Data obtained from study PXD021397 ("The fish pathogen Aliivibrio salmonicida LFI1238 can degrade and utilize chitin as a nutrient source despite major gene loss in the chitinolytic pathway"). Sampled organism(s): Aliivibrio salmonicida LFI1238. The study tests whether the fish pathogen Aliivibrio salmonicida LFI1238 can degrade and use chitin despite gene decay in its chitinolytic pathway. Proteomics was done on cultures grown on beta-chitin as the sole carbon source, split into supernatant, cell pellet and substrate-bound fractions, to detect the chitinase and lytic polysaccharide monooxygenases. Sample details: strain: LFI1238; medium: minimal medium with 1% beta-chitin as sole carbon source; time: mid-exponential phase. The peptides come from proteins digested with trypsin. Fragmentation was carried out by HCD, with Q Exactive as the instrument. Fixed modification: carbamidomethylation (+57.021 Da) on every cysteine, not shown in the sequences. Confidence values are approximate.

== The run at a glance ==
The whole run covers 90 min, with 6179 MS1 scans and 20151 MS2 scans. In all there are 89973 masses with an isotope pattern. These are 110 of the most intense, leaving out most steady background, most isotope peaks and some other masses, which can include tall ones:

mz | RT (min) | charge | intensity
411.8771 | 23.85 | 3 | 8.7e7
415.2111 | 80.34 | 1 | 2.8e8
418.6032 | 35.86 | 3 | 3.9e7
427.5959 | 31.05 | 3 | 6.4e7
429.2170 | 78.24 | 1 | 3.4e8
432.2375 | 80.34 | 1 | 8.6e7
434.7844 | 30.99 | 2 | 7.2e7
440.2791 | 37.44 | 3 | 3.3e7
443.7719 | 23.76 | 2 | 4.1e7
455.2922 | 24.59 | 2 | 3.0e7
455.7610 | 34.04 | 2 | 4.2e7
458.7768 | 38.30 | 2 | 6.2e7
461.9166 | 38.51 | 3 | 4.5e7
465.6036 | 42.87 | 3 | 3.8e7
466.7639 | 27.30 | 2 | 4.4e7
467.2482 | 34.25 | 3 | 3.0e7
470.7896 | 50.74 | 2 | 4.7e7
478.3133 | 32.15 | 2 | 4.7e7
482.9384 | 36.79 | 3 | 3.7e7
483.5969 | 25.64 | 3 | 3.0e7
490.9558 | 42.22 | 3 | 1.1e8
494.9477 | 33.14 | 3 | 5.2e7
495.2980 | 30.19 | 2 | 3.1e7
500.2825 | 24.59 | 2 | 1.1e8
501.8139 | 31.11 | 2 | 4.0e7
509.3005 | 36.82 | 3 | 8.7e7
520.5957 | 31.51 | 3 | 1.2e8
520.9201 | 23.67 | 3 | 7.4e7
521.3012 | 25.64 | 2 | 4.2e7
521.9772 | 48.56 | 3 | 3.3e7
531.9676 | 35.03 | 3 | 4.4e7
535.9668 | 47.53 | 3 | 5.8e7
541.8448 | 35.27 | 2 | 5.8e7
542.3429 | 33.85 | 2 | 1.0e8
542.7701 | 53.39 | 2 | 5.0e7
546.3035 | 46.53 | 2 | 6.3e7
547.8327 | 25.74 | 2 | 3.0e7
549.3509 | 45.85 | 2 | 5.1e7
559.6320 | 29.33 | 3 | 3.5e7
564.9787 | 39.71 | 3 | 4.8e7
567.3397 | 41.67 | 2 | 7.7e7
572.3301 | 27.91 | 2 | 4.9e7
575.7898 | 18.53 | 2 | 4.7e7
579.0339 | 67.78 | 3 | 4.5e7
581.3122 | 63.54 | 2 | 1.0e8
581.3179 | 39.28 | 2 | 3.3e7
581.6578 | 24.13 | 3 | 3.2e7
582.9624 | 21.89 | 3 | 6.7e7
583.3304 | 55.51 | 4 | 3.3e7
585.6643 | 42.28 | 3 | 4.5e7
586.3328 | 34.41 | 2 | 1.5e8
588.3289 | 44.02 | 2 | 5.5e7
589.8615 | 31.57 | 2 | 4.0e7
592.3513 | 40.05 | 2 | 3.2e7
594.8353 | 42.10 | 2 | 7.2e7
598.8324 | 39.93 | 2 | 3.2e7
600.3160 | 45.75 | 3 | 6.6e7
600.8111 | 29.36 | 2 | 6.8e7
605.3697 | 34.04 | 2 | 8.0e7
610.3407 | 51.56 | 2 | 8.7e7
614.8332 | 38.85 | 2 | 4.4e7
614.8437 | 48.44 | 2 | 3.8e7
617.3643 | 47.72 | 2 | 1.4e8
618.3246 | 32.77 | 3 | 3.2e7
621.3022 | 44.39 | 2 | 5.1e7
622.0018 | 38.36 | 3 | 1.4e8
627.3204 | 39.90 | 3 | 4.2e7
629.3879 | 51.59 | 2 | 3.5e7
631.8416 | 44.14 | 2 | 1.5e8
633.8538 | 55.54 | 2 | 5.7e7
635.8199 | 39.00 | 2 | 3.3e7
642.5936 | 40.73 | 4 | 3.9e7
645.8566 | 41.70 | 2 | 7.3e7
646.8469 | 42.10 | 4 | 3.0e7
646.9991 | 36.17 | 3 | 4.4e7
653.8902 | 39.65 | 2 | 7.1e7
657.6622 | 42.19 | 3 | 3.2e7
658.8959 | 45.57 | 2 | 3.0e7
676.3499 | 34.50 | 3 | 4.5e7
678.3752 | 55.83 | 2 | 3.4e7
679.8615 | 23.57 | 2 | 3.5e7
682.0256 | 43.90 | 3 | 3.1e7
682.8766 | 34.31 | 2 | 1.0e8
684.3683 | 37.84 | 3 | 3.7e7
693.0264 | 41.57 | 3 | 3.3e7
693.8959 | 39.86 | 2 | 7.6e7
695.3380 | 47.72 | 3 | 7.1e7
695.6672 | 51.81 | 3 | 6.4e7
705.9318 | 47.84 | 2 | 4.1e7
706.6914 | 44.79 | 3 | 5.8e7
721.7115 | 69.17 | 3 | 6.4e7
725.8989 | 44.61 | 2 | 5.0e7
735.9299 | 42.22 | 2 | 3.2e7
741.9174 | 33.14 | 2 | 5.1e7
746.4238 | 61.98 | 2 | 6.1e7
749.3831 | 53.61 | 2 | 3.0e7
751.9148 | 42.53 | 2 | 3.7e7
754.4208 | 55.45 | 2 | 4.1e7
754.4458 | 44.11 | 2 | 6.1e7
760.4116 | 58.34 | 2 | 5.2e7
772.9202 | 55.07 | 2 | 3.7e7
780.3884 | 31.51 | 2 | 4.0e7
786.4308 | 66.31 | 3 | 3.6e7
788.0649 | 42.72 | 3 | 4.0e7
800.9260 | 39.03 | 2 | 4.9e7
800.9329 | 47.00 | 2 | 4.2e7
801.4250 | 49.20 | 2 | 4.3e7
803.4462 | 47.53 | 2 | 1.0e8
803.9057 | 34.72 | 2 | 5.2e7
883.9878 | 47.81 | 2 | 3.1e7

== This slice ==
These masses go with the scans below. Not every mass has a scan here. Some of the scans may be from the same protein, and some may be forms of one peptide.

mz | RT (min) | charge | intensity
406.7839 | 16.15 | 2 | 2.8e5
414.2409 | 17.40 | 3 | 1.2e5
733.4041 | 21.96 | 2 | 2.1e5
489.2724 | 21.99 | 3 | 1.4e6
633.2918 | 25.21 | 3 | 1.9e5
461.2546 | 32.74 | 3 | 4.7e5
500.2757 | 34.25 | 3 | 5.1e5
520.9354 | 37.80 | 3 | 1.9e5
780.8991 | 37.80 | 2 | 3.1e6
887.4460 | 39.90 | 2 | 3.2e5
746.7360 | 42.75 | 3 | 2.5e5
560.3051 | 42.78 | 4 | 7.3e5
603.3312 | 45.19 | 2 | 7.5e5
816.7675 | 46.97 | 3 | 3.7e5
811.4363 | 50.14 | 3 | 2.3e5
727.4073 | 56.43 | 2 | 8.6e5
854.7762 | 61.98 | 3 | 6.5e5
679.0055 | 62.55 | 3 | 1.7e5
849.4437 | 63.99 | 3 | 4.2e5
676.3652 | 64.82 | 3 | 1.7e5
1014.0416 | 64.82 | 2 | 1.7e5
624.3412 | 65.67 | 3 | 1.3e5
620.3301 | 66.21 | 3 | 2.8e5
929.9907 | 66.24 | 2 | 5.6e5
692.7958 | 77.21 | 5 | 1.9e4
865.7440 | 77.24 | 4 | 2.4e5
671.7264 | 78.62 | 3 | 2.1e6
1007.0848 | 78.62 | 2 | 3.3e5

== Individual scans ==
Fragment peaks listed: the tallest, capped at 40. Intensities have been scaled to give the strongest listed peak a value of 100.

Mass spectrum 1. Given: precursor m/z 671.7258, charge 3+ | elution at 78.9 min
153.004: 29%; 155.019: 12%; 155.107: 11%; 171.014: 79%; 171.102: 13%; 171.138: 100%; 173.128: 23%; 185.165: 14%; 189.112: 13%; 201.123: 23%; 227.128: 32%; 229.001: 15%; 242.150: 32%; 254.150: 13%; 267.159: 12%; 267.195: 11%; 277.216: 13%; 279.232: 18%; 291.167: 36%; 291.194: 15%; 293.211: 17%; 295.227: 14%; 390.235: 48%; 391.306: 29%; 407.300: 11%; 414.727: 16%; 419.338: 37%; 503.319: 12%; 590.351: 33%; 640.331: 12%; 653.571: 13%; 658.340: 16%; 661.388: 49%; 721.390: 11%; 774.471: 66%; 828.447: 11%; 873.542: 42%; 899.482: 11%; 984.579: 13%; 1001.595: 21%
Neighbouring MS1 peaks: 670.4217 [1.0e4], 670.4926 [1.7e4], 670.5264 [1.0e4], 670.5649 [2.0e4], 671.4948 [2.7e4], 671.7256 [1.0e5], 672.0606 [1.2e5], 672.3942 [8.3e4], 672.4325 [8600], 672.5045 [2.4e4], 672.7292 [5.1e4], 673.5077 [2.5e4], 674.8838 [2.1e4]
What each peak is:
173.128 a2+
201.123 b2+
242.150 internal-LQ
291.167 y3+
390.235 y4+
503.319 y5+
590.351 y6+
640.331 b7-H2O+
658.340 b7+
661.388 y7+
774.471 y8+
828.447 b9+
873.542 y9+
899.482 b10+
984.579 y10-NH3+
1001.595 y10+
First choice: VTTGDAIVAALQVIASIVGSK (confidence 99%)

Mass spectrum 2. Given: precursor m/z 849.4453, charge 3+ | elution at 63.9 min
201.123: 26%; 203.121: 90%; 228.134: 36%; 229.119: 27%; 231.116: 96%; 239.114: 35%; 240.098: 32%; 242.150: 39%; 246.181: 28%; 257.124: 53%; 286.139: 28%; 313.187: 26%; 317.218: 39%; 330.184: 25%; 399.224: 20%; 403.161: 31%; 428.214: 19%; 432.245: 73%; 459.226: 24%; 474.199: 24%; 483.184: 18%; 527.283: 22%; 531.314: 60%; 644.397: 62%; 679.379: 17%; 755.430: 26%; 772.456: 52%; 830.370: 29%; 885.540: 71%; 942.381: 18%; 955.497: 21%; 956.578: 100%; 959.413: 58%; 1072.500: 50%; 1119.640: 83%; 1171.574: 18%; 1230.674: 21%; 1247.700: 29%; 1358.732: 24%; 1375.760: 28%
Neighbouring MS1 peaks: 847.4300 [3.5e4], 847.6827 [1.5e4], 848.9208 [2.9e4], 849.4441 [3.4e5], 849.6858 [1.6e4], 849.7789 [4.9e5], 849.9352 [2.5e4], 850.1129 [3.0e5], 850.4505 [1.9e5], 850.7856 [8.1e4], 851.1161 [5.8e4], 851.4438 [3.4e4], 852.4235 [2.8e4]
What each peak is:
201.123 internal-VE-CO
203.121 a2+
228.134 internal-VQ
229.119 internal-VE
231.116 b2+
242.150 internal-LQ
246.181 y2+
257.124 internal-QQ
286.139 internal-VEG
313.187 internal-ALQ
317.218 y3+
330.184 b3+
399.224 internal-IVDA
428.214 internal-NAEL
432.245 y4+
459.226 b4+
531.314 y5+
644.397 y6+
679.379 y12-H2O++
755.430 y7-NH3+
772.456 y7+
830.370 b8+
885.540 y8+
942.381 b9-NH3+
956.578 y9+
959.413 b9+
1072.500 b10+
1119.640 y10+
1171.574 b11+
1230.674 y11-NH3+
1247.700 y11+
1358.732 y12-NH3+
1375.760 y12+
First choice: VMVEGENAELVQQYALQIVDAVK (confidence 99%)

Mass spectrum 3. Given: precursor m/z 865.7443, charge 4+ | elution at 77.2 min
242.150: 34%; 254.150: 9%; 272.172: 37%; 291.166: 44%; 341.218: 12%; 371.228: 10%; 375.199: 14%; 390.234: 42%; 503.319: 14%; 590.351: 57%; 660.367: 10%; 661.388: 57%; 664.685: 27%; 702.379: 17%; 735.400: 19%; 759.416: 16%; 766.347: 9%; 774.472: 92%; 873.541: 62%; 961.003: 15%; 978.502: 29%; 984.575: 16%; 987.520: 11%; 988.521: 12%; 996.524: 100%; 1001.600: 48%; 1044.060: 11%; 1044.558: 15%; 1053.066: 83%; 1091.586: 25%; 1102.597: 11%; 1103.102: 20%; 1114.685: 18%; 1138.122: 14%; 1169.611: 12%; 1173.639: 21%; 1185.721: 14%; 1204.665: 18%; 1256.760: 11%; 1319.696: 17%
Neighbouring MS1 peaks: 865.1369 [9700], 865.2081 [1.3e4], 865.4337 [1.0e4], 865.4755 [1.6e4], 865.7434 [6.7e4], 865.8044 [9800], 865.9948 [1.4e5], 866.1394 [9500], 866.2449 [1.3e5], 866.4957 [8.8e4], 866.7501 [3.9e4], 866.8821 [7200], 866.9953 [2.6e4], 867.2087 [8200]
Against scan 1, the neutral mass is about 1446.79 Da heavier. The peaks in common include scan 1's y3+, y4+, y5+, y6+, y7+, y8+, y9+ and y10+.
What each peak is:
242.150 b3+
291.166 y3+
341.218 internal-LQV
371.228 internal-VIAS
390.234 y4+
503.319 y5+
590.351 y6+
661.388 y7+
664.685 b20+++
702.379 b21+++
735.400 b22+++
766.347 b8+
774.472 y8+
873.541 y9+
961.003 b19++
978.502 b10+
984.575 y10-NH3+
987.520 b20-H2O++
996.524 b20++
1001.600 y10+
1044.060 b21-H2O++
1044.558 b21-NH3++
1053.066 b21++
1091.586 b11+
1102.597 b22++
1103.102 b22++ isotope
1114.685 y11+
1138.122 b23++
1173.639 b24++
1185.721 y12+
1204.665 b12+
1256.760 y13+
1319.696 b13+
First choice: IGAENSGHVILLDKVTTGDAIVAALQVIASIVGSK (confidence 99%)

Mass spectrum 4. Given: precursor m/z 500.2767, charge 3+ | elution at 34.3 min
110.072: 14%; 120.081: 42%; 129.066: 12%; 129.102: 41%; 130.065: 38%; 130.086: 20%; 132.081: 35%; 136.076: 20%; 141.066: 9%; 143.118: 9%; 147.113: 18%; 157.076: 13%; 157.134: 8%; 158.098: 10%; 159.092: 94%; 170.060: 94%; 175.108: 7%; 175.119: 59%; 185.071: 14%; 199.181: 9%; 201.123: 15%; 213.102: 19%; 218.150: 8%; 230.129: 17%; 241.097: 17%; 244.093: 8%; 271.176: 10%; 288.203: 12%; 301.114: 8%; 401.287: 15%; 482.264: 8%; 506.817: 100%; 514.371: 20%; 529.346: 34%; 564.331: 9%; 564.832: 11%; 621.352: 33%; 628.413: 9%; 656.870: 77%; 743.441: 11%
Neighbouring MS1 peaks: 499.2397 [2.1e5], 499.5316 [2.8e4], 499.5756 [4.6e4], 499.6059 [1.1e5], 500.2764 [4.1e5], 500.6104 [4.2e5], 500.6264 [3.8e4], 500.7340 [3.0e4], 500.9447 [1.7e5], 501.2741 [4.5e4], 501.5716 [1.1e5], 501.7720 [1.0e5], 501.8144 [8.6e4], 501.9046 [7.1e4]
What each peak is:
159.092 imm(W)
175.119 y1+
230.129 a2+
271.176 y2-NH3+
288.203 y2+
301.114 internal-AND
401.287 y3+
506.817 y8++
514.371 y4+
564.331 y9++
564.832 y9++ isotope
621.352 y10++
656.870 y11++
743.441 y6+
First choice: WANDIRNDLLIR (confidence 99%)

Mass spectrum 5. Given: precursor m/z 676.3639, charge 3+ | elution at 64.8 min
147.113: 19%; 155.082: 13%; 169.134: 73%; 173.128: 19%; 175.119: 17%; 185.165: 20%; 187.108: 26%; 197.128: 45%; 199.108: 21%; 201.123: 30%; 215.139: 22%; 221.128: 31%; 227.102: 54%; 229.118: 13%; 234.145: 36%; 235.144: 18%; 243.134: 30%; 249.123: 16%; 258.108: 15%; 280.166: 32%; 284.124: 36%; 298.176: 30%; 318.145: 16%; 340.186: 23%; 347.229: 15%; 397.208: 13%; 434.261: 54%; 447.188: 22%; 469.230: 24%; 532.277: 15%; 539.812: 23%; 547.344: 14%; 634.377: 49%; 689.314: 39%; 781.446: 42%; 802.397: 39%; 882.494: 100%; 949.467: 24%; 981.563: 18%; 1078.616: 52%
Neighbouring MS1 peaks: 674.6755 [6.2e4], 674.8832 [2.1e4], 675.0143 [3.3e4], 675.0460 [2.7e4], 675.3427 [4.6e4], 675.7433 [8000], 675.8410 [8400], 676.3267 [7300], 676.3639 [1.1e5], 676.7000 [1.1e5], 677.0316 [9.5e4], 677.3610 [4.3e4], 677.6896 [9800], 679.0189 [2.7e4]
What each peak is:
147.113 y1+
155.082 internal-GP
169.134 internal-PV-CO
173.128 internal-VT-CO
197.128 internal-PV
199.108 internal-PE-CO
201.123 internal-VT
215.139 internal-EI-CO
221.128 internal-TF-CO
227.102 internal-PE
234.145 y2+
243.134 internal-EI
249.123 internal-TF
280.166 internal-PVT-H2O
284.124 internal-GPE
298.176 internal-PVT
318.145 b3+
340.186 internal-PEI
347.229 y3+
397.208 internal-GPEI
434.261 y4+
447.188 b4+
469.230 internal-PEIE
532.277 internal-PVTFS
539.812 y10++
547.344 y5+
634.377 y6+
689.314 b6+
781.446 y7+
802.397 b7+
882.494 y8+
949.467 b8+
981.563 y9+
1078.616 y10+
First choice: YGPEIEIFPVTFSISLSK (confidence 99%)

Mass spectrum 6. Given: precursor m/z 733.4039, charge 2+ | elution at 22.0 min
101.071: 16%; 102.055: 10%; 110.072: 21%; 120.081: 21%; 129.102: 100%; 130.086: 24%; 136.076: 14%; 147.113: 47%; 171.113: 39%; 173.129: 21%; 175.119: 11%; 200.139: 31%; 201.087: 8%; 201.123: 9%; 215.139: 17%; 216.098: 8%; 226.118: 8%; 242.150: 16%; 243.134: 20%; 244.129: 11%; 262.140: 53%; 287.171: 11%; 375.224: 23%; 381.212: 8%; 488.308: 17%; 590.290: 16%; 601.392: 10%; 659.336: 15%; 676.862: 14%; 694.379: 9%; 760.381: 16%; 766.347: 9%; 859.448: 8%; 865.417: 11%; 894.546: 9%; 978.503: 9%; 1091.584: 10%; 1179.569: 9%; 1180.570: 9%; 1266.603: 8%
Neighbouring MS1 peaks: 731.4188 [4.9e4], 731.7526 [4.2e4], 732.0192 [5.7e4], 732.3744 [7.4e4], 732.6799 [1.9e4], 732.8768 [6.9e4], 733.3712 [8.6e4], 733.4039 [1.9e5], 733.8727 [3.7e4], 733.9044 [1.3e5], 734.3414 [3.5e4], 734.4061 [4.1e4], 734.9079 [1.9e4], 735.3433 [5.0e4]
Compared with scan 3, the neutral mass is about 1994.15 Da lighter. Recurring here: scan 3's b3+, b8+, b10+ and b11+.
What each peak is:
102.055 imm(E)
110.072 imm(H)
129.102 y1-H2O+
130.086 y1-NH3+
147.113 y1+
171.113 b2+
201.087 internal-AE
242.150 b3+
244.129 y2-H2O+
262.140 y2+
375.224 y3+
488.308 y4+
601.392 y5+
676.862 y13++
766.347 b8+
865.417 b9+
894.546 y8+
978.503 b10+
1091.584 b11+
First choice: IGAENSGHVILLDK (confidence 99%)

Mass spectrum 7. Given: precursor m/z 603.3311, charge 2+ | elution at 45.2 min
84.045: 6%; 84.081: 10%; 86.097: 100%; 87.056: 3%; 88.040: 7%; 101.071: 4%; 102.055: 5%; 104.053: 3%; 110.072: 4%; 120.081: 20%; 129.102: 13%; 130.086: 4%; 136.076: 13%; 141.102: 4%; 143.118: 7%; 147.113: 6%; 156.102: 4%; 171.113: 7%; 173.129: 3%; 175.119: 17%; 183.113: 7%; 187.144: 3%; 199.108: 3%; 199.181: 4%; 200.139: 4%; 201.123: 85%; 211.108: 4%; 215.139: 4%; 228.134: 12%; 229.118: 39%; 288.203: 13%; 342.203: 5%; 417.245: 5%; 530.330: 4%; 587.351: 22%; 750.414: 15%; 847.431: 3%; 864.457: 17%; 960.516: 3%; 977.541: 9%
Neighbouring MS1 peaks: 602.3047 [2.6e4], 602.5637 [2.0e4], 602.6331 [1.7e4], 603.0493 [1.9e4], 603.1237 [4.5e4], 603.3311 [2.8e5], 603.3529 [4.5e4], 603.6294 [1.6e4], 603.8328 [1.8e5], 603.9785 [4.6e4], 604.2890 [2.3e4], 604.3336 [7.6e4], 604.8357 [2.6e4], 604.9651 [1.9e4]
What each peak is:
84.045 imm(E-H2O)
86.097 imm(L/I)
87.056 imm(N)
88.040 a1+
102.055 imm(E)
136.076 imm(Y)
143.118 internal-GL-CO
171.113 internal-GL
175.119 y1+
200.139 internal-LN-CO
201.123 a2+
211.108 b2-H2O+
228.134 internal-LN
229.118 b2+
288.203 y2+
342.203 b3+
417.245 y3+
530.330 y4+
587.351 y5+
750.414 y6+
847.431 y7-NH3+
864.457 y7+
960.516 y8-NH3+
977.541 y8+
First choice: DILNYGLEIR (confidence 99%)

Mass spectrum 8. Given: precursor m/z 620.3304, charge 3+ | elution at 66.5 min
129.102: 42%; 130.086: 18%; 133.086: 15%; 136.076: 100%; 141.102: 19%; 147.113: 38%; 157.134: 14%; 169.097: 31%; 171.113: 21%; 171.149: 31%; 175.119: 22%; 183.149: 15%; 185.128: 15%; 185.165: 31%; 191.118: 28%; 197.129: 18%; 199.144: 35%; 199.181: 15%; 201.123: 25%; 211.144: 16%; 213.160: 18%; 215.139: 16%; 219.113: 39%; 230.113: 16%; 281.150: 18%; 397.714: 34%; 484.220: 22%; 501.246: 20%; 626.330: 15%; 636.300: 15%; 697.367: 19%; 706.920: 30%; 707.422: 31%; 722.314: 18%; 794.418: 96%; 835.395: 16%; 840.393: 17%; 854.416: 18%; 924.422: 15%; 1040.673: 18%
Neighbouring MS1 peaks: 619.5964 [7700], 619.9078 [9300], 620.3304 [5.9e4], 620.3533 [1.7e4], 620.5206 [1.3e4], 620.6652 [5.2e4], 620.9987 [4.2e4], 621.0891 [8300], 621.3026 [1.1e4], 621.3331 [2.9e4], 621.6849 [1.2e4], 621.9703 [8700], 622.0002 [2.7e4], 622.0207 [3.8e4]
What each peak is:
129.102 y1-H2O+
130.086 y1-NH3+
147.113 y1+
230.113 b3+
397.714 y7++
501.246 internal-PAFNA
626.330 y5+
697.367 y6+
722.314 b7-H2O+
794.418 y7+
835.395 b8-H2O+
First choice: TGAFSEFLVIPAFNAFK (confidence 90%)

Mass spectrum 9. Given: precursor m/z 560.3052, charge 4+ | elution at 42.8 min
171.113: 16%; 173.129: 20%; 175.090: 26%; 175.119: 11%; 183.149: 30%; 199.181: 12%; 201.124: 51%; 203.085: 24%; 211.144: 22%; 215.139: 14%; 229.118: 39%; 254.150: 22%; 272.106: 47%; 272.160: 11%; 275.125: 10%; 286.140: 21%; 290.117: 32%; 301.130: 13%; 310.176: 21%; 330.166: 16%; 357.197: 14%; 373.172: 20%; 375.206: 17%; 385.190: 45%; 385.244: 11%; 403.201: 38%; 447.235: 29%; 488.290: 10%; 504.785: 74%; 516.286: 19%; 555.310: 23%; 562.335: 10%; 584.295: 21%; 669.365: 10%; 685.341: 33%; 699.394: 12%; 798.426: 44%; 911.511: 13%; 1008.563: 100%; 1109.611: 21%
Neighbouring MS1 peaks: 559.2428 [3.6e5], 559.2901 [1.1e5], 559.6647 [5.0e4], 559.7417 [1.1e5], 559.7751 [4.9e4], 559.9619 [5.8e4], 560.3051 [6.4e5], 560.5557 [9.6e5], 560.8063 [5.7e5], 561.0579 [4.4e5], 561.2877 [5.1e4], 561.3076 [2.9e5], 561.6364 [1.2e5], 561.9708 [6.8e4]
What each peak is:
171.113 internal-GL
173.129 internal-SL-CO
175.090 a2+
183.149 internal-PI-CO
201.124 internal-SL
203.085 b2+
211.144 internal-PI
215.139 internal-LT
229.118 y5+++
254.150 internal-ASL-H2O
272.106 b3-H2O+
272.160 internal-ASL
275.125 internal-HH
286.140 internal-GLD
290.117 b3+
301.130 internal-HY
310.176 y2+
330.166 internal-DLT
373.172 internal-SGLD
375.206 a4+
385.190 b4-H2O+
385.244 internal-ASLI
403.201 b4+
447.235 y3+
488.290 a5+
504.785 y8++
516.286 b5+
555.310 y9++
562.335 internal-PIITH
584.295 y4+
669.365 y11++
685.341 y5+
699.394 internal-PIITHH
798.426 y6+
911.511 y7+
1008.563 y8+
1109.611 y9+
First choice: MASLIQSGLDLTPIITHHYK (confidence 99%)

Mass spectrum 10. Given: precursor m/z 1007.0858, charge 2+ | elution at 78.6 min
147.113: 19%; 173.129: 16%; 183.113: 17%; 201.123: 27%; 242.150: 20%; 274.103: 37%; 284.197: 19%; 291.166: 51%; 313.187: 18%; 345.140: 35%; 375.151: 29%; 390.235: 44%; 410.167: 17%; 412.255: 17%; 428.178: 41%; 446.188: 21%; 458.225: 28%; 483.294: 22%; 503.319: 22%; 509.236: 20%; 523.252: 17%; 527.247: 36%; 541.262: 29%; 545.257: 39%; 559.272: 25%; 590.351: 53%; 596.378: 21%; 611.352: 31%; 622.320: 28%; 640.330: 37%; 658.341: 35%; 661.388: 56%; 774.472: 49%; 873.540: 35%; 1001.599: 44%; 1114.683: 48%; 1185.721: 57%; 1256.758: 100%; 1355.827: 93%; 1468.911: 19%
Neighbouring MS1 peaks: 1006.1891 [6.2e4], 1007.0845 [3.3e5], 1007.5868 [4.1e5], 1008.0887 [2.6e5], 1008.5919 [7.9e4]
The same neutral mass as scan 1, at another charge and at about the same time. Recurring here: that scan's y3+, y4+, y5+, y6+, y7+, y8+, y9+ and y10+.
What each peak is:
147.113 y1+
173.129 a2+
183.113 b2-H2O+
201.123 b2+
242.150 internal-LQ
274.103 internal-TGD
284.197 internal-AIV
291.166 y3+
313.187 internal-ALQ
345.140 internal-TGDA
375.151 internal-TTGD
390.235 y4+
412.255 internal-ALQV
503.319 y5+
527.247 b6-H2O+
545.257 b6+
590.351 y6+
640.330 b7-H2O+
658.341 b7+
661.388 y7+
774.472 y8+
873.540 y9+
1001.599 y10+
1114.683 y11+
1185.721 y12+
1256.758 y13+
1355.827 y14+
1468.911 y15+
First choice: VTTGDAIVAALQVIASIVGSK (confidence 99%)

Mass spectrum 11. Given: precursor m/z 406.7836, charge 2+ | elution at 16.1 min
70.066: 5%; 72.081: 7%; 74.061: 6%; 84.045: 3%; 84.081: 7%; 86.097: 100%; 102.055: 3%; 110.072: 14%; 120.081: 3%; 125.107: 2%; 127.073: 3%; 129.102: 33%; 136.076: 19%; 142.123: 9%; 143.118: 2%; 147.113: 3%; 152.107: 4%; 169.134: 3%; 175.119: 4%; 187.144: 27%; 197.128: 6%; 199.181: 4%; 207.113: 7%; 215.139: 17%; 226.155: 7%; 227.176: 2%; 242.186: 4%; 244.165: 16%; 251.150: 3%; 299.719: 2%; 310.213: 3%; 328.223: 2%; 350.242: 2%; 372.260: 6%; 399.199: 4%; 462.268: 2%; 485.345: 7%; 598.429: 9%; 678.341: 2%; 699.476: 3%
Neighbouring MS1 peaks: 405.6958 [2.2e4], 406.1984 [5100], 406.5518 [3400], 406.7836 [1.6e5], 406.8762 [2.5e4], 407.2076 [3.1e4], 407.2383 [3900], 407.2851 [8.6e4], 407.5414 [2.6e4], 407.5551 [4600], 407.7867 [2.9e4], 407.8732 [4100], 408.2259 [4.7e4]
What each peak is:
70.066 imm(P)
74.061 imm(T)
84.081 imm(K-NH3)
86.097 imm(L/I)
129.102 y1-H2O+
147.113 y1+
187.144 a2+
197.128 b2-H2O+
199.181 internal-LI-CO
215.139 b2+
226.155 y2-H2O+
227.176 internal-LI
242.186 internal-IK
244.165 y2+
299.719 y5++
310.213 b3-H2O+
328.223 b3+
350.242 y6++
372.260 y3+
485.345 y4+
598.429 y5+
699.476 y6+
First choice: LTLIKPK (confidence 99%)

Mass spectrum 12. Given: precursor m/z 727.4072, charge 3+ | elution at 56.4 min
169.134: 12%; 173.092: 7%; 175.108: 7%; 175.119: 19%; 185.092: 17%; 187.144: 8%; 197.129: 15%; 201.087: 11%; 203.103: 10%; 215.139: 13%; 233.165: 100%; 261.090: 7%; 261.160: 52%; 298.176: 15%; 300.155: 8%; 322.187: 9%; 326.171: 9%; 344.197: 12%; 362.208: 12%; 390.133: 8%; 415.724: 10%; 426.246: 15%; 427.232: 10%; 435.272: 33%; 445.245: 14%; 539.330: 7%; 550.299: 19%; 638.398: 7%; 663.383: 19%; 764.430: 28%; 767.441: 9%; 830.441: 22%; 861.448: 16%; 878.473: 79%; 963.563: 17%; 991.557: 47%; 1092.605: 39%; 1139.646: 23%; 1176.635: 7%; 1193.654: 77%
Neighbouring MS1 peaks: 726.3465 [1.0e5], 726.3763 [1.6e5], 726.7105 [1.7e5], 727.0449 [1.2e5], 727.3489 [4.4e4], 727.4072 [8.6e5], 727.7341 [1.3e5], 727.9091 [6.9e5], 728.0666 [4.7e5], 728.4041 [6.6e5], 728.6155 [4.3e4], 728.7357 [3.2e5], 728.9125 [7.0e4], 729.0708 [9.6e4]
What each peak is: nothing assigned
First choice: no reliable match

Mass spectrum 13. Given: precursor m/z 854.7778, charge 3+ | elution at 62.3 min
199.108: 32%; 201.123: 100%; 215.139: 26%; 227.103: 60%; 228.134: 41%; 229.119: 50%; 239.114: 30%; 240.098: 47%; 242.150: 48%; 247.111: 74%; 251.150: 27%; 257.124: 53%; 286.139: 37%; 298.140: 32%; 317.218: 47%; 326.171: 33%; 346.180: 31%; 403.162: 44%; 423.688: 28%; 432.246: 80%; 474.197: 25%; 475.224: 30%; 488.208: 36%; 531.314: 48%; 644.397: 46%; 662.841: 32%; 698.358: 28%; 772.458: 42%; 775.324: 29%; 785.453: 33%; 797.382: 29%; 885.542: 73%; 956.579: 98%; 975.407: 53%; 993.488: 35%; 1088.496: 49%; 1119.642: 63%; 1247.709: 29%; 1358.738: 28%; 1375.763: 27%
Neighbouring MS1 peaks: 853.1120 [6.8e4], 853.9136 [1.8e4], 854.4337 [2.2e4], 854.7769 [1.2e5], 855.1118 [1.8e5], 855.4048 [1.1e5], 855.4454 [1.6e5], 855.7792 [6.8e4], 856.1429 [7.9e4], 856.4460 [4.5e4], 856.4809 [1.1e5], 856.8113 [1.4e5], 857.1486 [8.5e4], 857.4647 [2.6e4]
Relative to scan 2, the neutral mass is about 16.00 Da heavier. The peaks in common include scan 2's y5+, y6+, y7+, y8+, y9+, y10+, y11+ and y12+. Moved by the same mass: scan 2's b2+ to 247.111, b3+ to 346.180, b4+ to 475.224, b9+ to 975.407, b10+ to 1088.496.
What each peak is:
201.123 internal-VE-CO
228.134 internal-VQ
229.119 internal-VE
242.150 internal-LQ
247.111 b2+
257.124 internal-QQ
286.139 internal-VEG
317.218 y3+
346.180 b3+
432.246 y4+
475.224 b4+
531.314 y5+
644.397 y6+
772.458 y7+
775.324 b7+
785.453 y14-H2O++
885.542 y8+
956.579 y9+
975.407 b9+
1088.496 b10+
1119.642 y10+
1247.709 y11+
1358.738 y12-NH3+
1375.763 y12+
First choice: VM(+15.99)VEGENAELVQQYALQIVDAVK (confidence 99%)

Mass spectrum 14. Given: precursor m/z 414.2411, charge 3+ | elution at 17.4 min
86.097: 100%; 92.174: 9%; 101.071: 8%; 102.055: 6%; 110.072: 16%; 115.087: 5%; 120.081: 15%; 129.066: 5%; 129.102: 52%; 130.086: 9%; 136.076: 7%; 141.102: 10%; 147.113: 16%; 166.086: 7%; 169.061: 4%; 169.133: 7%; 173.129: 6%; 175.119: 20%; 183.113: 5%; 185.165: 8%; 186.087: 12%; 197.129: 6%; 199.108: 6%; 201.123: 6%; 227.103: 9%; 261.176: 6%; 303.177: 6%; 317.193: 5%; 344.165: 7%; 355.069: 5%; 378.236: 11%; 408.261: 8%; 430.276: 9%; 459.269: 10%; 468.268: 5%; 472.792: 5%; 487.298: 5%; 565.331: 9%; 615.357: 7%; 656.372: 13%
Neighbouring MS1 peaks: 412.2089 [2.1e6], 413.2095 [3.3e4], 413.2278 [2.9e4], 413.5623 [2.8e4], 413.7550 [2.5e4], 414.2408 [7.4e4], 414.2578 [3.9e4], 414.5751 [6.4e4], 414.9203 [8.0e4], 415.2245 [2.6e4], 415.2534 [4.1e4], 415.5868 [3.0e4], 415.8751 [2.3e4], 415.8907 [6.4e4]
What each peak is: nothing assigned
First choice: none found

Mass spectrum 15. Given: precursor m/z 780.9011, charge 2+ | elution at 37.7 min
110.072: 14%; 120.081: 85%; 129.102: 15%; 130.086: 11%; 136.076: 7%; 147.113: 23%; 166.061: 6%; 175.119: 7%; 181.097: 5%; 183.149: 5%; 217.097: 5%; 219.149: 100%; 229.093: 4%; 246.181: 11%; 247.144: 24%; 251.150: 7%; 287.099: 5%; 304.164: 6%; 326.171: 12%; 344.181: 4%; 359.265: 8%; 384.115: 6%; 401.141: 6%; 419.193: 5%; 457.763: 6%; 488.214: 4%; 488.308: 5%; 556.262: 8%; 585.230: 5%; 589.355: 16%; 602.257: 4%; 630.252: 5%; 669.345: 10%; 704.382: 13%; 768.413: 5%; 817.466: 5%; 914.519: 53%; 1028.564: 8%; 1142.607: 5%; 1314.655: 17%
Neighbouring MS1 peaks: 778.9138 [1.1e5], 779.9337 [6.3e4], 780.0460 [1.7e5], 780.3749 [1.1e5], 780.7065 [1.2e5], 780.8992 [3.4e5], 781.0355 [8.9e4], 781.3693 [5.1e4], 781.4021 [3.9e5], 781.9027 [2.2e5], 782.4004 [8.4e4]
What each peak is:
120.081 imm(F)
129.102 y1-H2O+
130.086 y1-NH3+
147.113 y1+
219.149 a2+
229.093 internal-NN
246.181 y2+
247.144 b2+
287.099 internal-GDN
304.164 b3+
326.171 internal-PLD
344.181 internal-TEL
359.265 y3+
401.141 internal-GDNN
419.193 b4+
457.763 y8++
488.308 y4+
556.262 internal-PLDTE
589.355 y5+
630.252 b6-NH3+
669.345 internal-PLDTEL
704.382 y6+
817.466 y7+
914.519 y8+
1028.564 y9+
1142.607 y10+
1314.655 y12+
First choice: FVGDNNPLDTELVK (confidence 99%)

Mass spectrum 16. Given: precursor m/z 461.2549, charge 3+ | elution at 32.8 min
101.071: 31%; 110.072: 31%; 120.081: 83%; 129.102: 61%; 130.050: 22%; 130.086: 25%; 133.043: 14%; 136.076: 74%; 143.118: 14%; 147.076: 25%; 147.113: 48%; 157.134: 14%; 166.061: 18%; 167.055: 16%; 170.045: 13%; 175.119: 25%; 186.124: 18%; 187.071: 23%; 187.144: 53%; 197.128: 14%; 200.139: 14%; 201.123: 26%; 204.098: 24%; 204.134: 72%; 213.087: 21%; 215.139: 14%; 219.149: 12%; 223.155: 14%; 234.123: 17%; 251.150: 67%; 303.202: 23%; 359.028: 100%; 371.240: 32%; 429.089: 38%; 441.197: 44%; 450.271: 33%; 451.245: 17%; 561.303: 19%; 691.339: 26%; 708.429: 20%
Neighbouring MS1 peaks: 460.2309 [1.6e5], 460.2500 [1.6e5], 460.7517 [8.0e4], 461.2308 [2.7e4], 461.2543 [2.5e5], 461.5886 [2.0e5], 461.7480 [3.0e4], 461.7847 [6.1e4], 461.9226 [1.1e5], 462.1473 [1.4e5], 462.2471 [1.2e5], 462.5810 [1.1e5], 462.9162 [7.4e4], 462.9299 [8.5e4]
What each peak is:
101.071 imm(Q)
110.072 imm(H)
120.081 imm(F)
129.102 y1-H2O+
130.086 y1-NH3+
147.113 y1+
186.124 y2-H2O+
204.134 y2+
223.155 a2+
251.150 b2+
303.202 y3+
441.197 internal-PDID
450.271 y4+
561.303 y5-NH3+
691.339 b6+
First choice: LHPDIDLQFVGK (confidence 99%)

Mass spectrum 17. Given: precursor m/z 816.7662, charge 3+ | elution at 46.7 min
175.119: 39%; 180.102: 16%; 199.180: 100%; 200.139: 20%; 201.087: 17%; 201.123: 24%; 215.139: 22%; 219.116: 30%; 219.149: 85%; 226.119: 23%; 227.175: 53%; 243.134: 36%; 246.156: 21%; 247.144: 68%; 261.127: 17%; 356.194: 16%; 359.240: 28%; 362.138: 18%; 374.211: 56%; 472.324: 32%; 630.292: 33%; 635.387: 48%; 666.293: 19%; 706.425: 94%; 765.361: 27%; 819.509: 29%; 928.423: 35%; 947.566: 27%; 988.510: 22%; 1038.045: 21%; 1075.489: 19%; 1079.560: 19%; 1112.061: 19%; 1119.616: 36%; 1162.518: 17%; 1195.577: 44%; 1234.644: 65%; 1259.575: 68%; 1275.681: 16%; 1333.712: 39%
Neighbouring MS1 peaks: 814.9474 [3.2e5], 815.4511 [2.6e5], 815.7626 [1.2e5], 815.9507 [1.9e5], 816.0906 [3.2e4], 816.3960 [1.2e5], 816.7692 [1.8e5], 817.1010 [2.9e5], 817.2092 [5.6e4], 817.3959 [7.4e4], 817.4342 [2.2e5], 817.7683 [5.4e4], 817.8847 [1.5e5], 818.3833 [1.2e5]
What each peak is:
175.119 y1+
199.180 a2+
227.175 b2+
246.156 y2+
261.127 internal-IM(+15.99)
359.240 y3+
362.138 internal-M(+15.99)VD
374.211 b3+
472.324 y4+
635.387 y5+
706.425 y6+
819.509 y7+
947.566 y8+
988.510 y18++
1038.045 y19++
1119.616 y10+
1234.644 y11+
1333.712 y12+
First choice: IIM(+15.99)VDDLGNKVDGDQIAYIIAR (confidence 99%)

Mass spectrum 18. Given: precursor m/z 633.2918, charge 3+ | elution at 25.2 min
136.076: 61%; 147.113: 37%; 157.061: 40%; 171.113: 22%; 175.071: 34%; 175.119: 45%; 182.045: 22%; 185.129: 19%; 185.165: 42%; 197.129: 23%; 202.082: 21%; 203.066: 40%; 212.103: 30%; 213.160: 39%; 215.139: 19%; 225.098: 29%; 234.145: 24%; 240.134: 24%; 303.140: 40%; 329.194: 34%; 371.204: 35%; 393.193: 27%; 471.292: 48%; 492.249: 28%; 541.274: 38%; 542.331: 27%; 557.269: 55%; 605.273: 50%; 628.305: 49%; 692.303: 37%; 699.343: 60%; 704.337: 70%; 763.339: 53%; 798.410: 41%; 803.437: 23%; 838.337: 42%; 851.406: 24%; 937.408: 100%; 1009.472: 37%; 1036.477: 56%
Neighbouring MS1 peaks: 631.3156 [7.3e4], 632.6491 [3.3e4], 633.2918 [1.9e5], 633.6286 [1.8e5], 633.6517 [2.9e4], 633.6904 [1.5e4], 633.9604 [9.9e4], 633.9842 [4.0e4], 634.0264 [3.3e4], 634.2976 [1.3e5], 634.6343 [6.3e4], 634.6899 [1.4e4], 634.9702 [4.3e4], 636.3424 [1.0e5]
What each peak is:
147.113 y1+
175.071 a2+
203.066 b2+
234.145 y2+
371.204 y3+
557.269 y5+
704.337 y6+
851.406 y7+
1009.472 y9+
First choice: SDNSDEKLSAFFADHSK (confidence 99%)

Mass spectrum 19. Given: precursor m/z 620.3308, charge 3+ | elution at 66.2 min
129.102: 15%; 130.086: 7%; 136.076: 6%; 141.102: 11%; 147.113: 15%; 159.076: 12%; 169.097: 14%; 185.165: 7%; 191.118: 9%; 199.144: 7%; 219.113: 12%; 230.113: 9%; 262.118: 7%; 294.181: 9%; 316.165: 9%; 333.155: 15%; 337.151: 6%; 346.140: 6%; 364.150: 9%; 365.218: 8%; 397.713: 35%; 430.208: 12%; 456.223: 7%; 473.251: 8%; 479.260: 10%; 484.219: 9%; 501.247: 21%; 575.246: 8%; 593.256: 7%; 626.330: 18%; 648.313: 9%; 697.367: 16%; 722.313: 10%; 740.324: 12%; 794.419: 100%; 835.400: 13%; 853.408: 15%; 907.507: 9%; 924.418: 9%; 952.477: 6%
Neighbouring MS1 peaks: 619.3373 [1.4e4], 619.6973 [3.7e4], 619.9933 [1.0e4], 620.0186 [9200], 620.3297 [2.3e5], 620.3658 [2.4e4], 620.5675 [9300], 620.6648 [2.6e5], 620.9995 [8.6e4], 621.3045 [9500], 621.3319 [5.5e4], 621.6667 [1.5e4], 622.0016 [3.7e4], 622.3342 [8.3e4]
Same precursor as scan 8 and at about the same time. Recurring here: scan 8's b3+, y1+, y5+, y6+, y7+ and y7++.
What each peak is:
129.102 y1-H2O+
130.086 y1-NH3+
141.102 internal-PA-CO
147.113 y1+
159.076 b2+
169.097 internal-PA
191.118 internal-AF-CO
219.113 internal-AF
230.113 b3+
262.118 internal-FN
294.181 y2+
316.165 internal-PAF
333.155 internal-AFN
346.140 internal-FSE-H2O
364.150 internal-FSE
365.218 y3+
397.713 y7++
430.208 internal-PAFN
479.260 y4+
501.247 internal-PAFNA
575.246 b6-H2O+
593.256 b6+
626.330 y5+
648.313 internal-PAFNAF
697.367 y6+
722.313 b7-H2O+
740.324 b7+
794.419 y7+
835.400 b8-H2O+
853.408 b8+
907.507 y8+
952.477 b9+
First choice: TGAFSEFLVIPAFNAFK (confidence 99%)

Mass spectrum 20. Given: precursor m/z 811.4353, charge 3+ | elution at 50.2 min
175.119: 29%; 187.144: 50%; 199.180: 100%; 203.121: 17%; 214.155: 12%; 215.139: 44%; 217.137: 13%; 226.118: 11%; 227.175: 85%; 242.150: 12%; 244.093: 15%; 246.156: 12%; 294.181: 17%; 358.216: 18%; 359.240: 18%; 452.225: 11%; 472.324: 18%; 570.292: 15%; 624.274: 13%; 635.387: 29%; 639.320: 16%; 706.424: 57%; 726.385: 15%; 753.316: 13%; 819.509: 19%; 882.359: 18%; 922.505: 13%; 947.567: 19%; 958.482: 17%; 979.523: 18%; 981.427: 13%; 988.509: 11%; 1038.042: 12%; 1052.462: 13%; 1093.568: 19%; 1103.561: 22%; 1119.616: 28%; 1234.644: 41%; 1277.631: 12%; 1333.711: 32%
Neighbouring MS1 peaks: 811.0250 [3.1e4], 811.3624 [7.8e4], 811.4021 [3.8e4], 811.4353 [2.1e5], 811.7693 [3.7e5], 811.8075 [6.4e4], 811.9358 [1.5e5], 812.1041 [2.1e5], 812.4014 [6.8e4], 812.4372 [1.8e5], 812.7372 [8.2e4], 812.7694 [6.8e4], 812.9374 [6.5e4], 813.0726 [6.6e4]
Compared with scan 17, the neutral mass is about 15.99 Da lighter. Shared peaks include that scan's y6+, y7+, y8+, y10+, y11+, y12+, y18++ and y19++. Moved by the same mass: scan 17's b3+ to 358.216.
What each peak is:
175.119 y1+
199.180 a2+
214.155 internal-QI-CO
227.175 b2+
242.150 internal-QI
244.093 internal-DQ
246.156 y2+
358.216 b3+
359.240 y3+
472.324 y4+
635.387 y5+
706.424 y6+
819.509 y7+
947.567 y8+
988.509 y18++
1038.042 y19++
1103.561 y20++
1119.616 y10+
1234.644 y11+
1333.711 y12+
First choice: IIMVDDLGNKVDGDQIAYIIAR (confidence 99%)

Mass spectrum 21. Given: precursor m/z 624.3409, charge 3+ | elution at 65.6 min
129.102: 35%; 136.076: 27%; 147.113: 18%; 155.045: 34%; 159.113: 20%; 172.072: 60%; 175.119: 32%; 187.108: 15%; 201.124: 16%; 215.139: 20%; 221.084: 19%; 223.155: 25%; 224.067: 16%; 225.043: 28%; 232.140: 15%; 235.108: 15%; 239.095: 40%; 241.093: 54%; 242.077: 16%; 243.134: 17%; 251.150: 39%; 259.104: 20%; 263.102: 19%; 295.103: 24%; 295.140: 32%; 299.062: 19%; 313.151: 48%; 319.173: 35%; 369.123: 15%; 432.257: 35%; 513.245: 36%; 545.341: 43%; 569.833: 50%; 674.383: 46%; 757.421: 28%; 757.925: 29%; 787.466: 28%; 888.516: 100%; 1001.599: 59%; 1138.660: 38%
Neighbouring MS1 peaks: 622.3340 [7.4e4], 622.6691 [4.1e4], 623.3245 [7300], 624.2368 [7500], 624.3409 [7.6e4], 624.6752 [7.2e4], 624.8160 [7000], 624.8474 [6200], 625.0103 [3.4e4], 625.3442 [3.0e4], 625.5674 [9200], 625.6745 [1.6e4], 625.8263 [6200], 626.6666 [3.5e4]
What each peak is:
155.045 b2-NH3+
159.113 internal-SV-CO
172.072 b2+
175.119 y1+
187.108 internal-SV
201.124 internal-LS
215.139 internal-IT
223.155 internal-IH-CO
232.140 y2+
235.108 internal-DF-CO
241.093 b3-H2O+
242.077 b3-NH3+
243.134 internal-IE
251.150 internal-IH
259.104 b3+
263.102 internal-DF
319.173 y3+
432.257 y4+
513.245 internal-DFIH
545.341 y5+
569.833 y10++
674.383 y6+
757.421 y13++
757.925 y13++ isotope
787.466 y7+
888.516 y8+
1001.599 y9+
1138.660 y10+
First choice: GNSVDFIHITIELLSGR (confidence 99%)

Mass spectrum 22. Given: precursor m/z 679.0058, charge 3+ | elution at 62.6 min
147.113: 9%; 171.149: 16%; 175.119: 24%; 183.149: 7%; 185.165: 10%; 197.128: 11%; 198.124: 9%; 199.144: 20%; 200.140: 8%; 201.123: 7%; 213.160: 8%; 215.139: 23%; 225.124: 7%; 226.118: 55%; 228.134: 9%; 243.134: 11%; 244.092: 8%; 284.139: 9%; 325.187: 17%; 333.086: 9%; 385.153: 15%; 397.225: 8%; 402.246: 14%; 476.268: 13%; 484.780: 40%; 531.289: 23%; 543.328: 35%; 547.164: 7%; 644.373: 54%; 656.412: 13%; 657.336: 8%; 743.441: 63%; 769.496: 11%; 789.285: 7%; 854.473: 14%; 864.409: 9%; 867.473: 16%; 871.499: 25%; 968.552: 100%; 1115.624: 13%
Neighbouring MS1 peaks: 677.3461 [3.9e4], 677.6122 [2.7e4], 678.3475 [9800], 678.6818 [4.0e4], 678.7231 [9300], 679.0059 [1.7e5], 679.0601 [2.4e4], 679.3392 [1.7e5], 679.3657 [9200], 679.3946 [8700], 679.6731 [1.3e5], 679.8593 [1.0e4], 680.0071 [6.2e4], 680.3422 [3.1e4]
What each peak is:
175.119 y1+
185.165 internal-VL-CO
198.124 internal-PQ-CO
200.140 internal-QV-CO
213.160 internal-VL
215.139 a2+
225.124 b2-H2O+
226.118 internal-PQ
228.134 internal-QV
243.134 b2+
244.092 internal-EN
325.187 internal-PQV
333.086 internal-CN(+0.98)G
385.153 b3-H2O+
402.246 y3+
476.268 y8-NH3++
484.780 y8++
531.289 y4+
644.373 y5+
743.441 y6+
789.285 b7-H2O+
854.473 y7-NH3+
871.499 y7+
968.552 y8+
1115.624 y9+
First choice: ELCN(+0.98)GMTLFPQVLENIR (confidence 90%)

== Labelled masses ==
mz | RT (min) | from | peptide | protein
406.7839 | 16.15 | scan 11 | LTLIKPK | Lipoprotein (B6EQZ4)
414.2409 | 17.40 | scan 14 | unlabelled | -
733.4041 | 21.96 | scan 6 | IGAENSGHVILLDK | glmM
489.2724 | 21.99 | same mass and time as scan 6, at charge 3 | IGAENSGHVILLDK | glmM
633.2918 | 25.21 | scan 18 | SDNSDEKLSAFFADHSK | Lipoprotein (B6EQZ4)
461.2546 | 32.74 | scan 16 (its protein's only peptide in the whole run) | LHPDIDLQFVGK | cobQ (rests on one peptide)
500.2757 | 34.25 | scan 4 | WANDIRNDLLIR | Lipoprotein (B6EQZ4)
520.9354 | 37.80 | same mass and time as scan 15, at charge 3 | FVGDNNPLDTELVK | glmM
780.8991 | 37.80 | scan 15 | FVGDNNPLDTELVK | glmM
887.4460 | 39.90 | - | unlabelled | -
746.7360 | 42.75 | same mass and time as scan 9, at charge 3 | MASLIQSGLDLTPIITHHYK | tdh
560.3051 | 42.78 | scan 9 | MASLIQSGLDLTPIITHHYK | tdh
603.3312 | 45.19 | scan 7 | DILNYGLEIR | Lipoprotein (B6EQZ4)
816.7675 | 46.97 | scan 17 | IIM(+15.99)VDDLGNKVDGDQIAYIIAR | glmM
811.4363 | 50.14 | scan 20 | IIMVDDLGNKVDGDQIAYIIAR | glmM
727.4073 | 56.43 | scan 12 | unlabelled | -
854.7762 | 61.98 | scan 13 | VM(+15.99)VEGENAELVQQYALQIVDAVK | glmM
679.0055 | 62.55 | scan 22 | ELCN(+0.98)GMTLFPQVLENIR | glmM
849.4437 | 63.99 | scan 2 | VMVEGENAELVQQYALQIVDAVK | glmM
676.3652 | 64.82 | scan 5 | YGPEIEIFPVTFSISLSK | Lipoprotein (B6EQZ4)
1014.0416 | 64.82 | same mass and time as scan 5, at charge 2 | YGPEIEIFPVTFSISLSK | Lipoprotein (B6EQZ4)
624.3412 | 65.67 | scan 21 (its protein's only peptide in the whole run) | GNSVDFIHITIELLSGR | hpcD (rests on one peptide)
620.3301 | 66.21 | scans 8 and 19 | TGAFSEFLVIPAFNAFK | tdh
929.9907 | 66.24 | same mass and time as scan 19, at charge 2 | TGAFSEFLVIPAFNAFK | tdh
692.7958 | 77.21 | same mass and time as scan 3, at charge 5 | IGAENSGHVILLDKVTTGDAIVAALQVIASIVGSK | glmM
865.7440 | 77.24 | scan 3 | IGAENSGHVILLDKVTTGDAIVAALQVIASIVGSK | glmM
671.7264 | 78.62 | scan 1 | VTTGDAIVAALQVIASIVGSK | glmM
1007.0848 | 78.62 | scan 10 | VTTGDAIVAALQVIASIVGSK | glmM

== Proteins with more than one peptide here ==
- Scans 1, 2, 3, 6, 10, 13, 15, 17, 20 and 22: 7 peptides of Phosphoglucosamine mutase (glmM, B6END8). These scans cover residues 247-268, 322-356, 361-391 and 420-442 of its 445 residues.
- Scans 4, 5, 7, 11 and 18: 5 peptides of Lipoprotein (VSAL_II0370, B6EQZ4). These scans cover residues 26-70, 79-90 and 113-119 of its 169 residues.
- Scans 8, 9 and 19: 2 peptides of L-threonine 3-dehydrogenase (tdh, B6ESA4). These scans cover residues 120-136 and 300-319 of its 343 residues.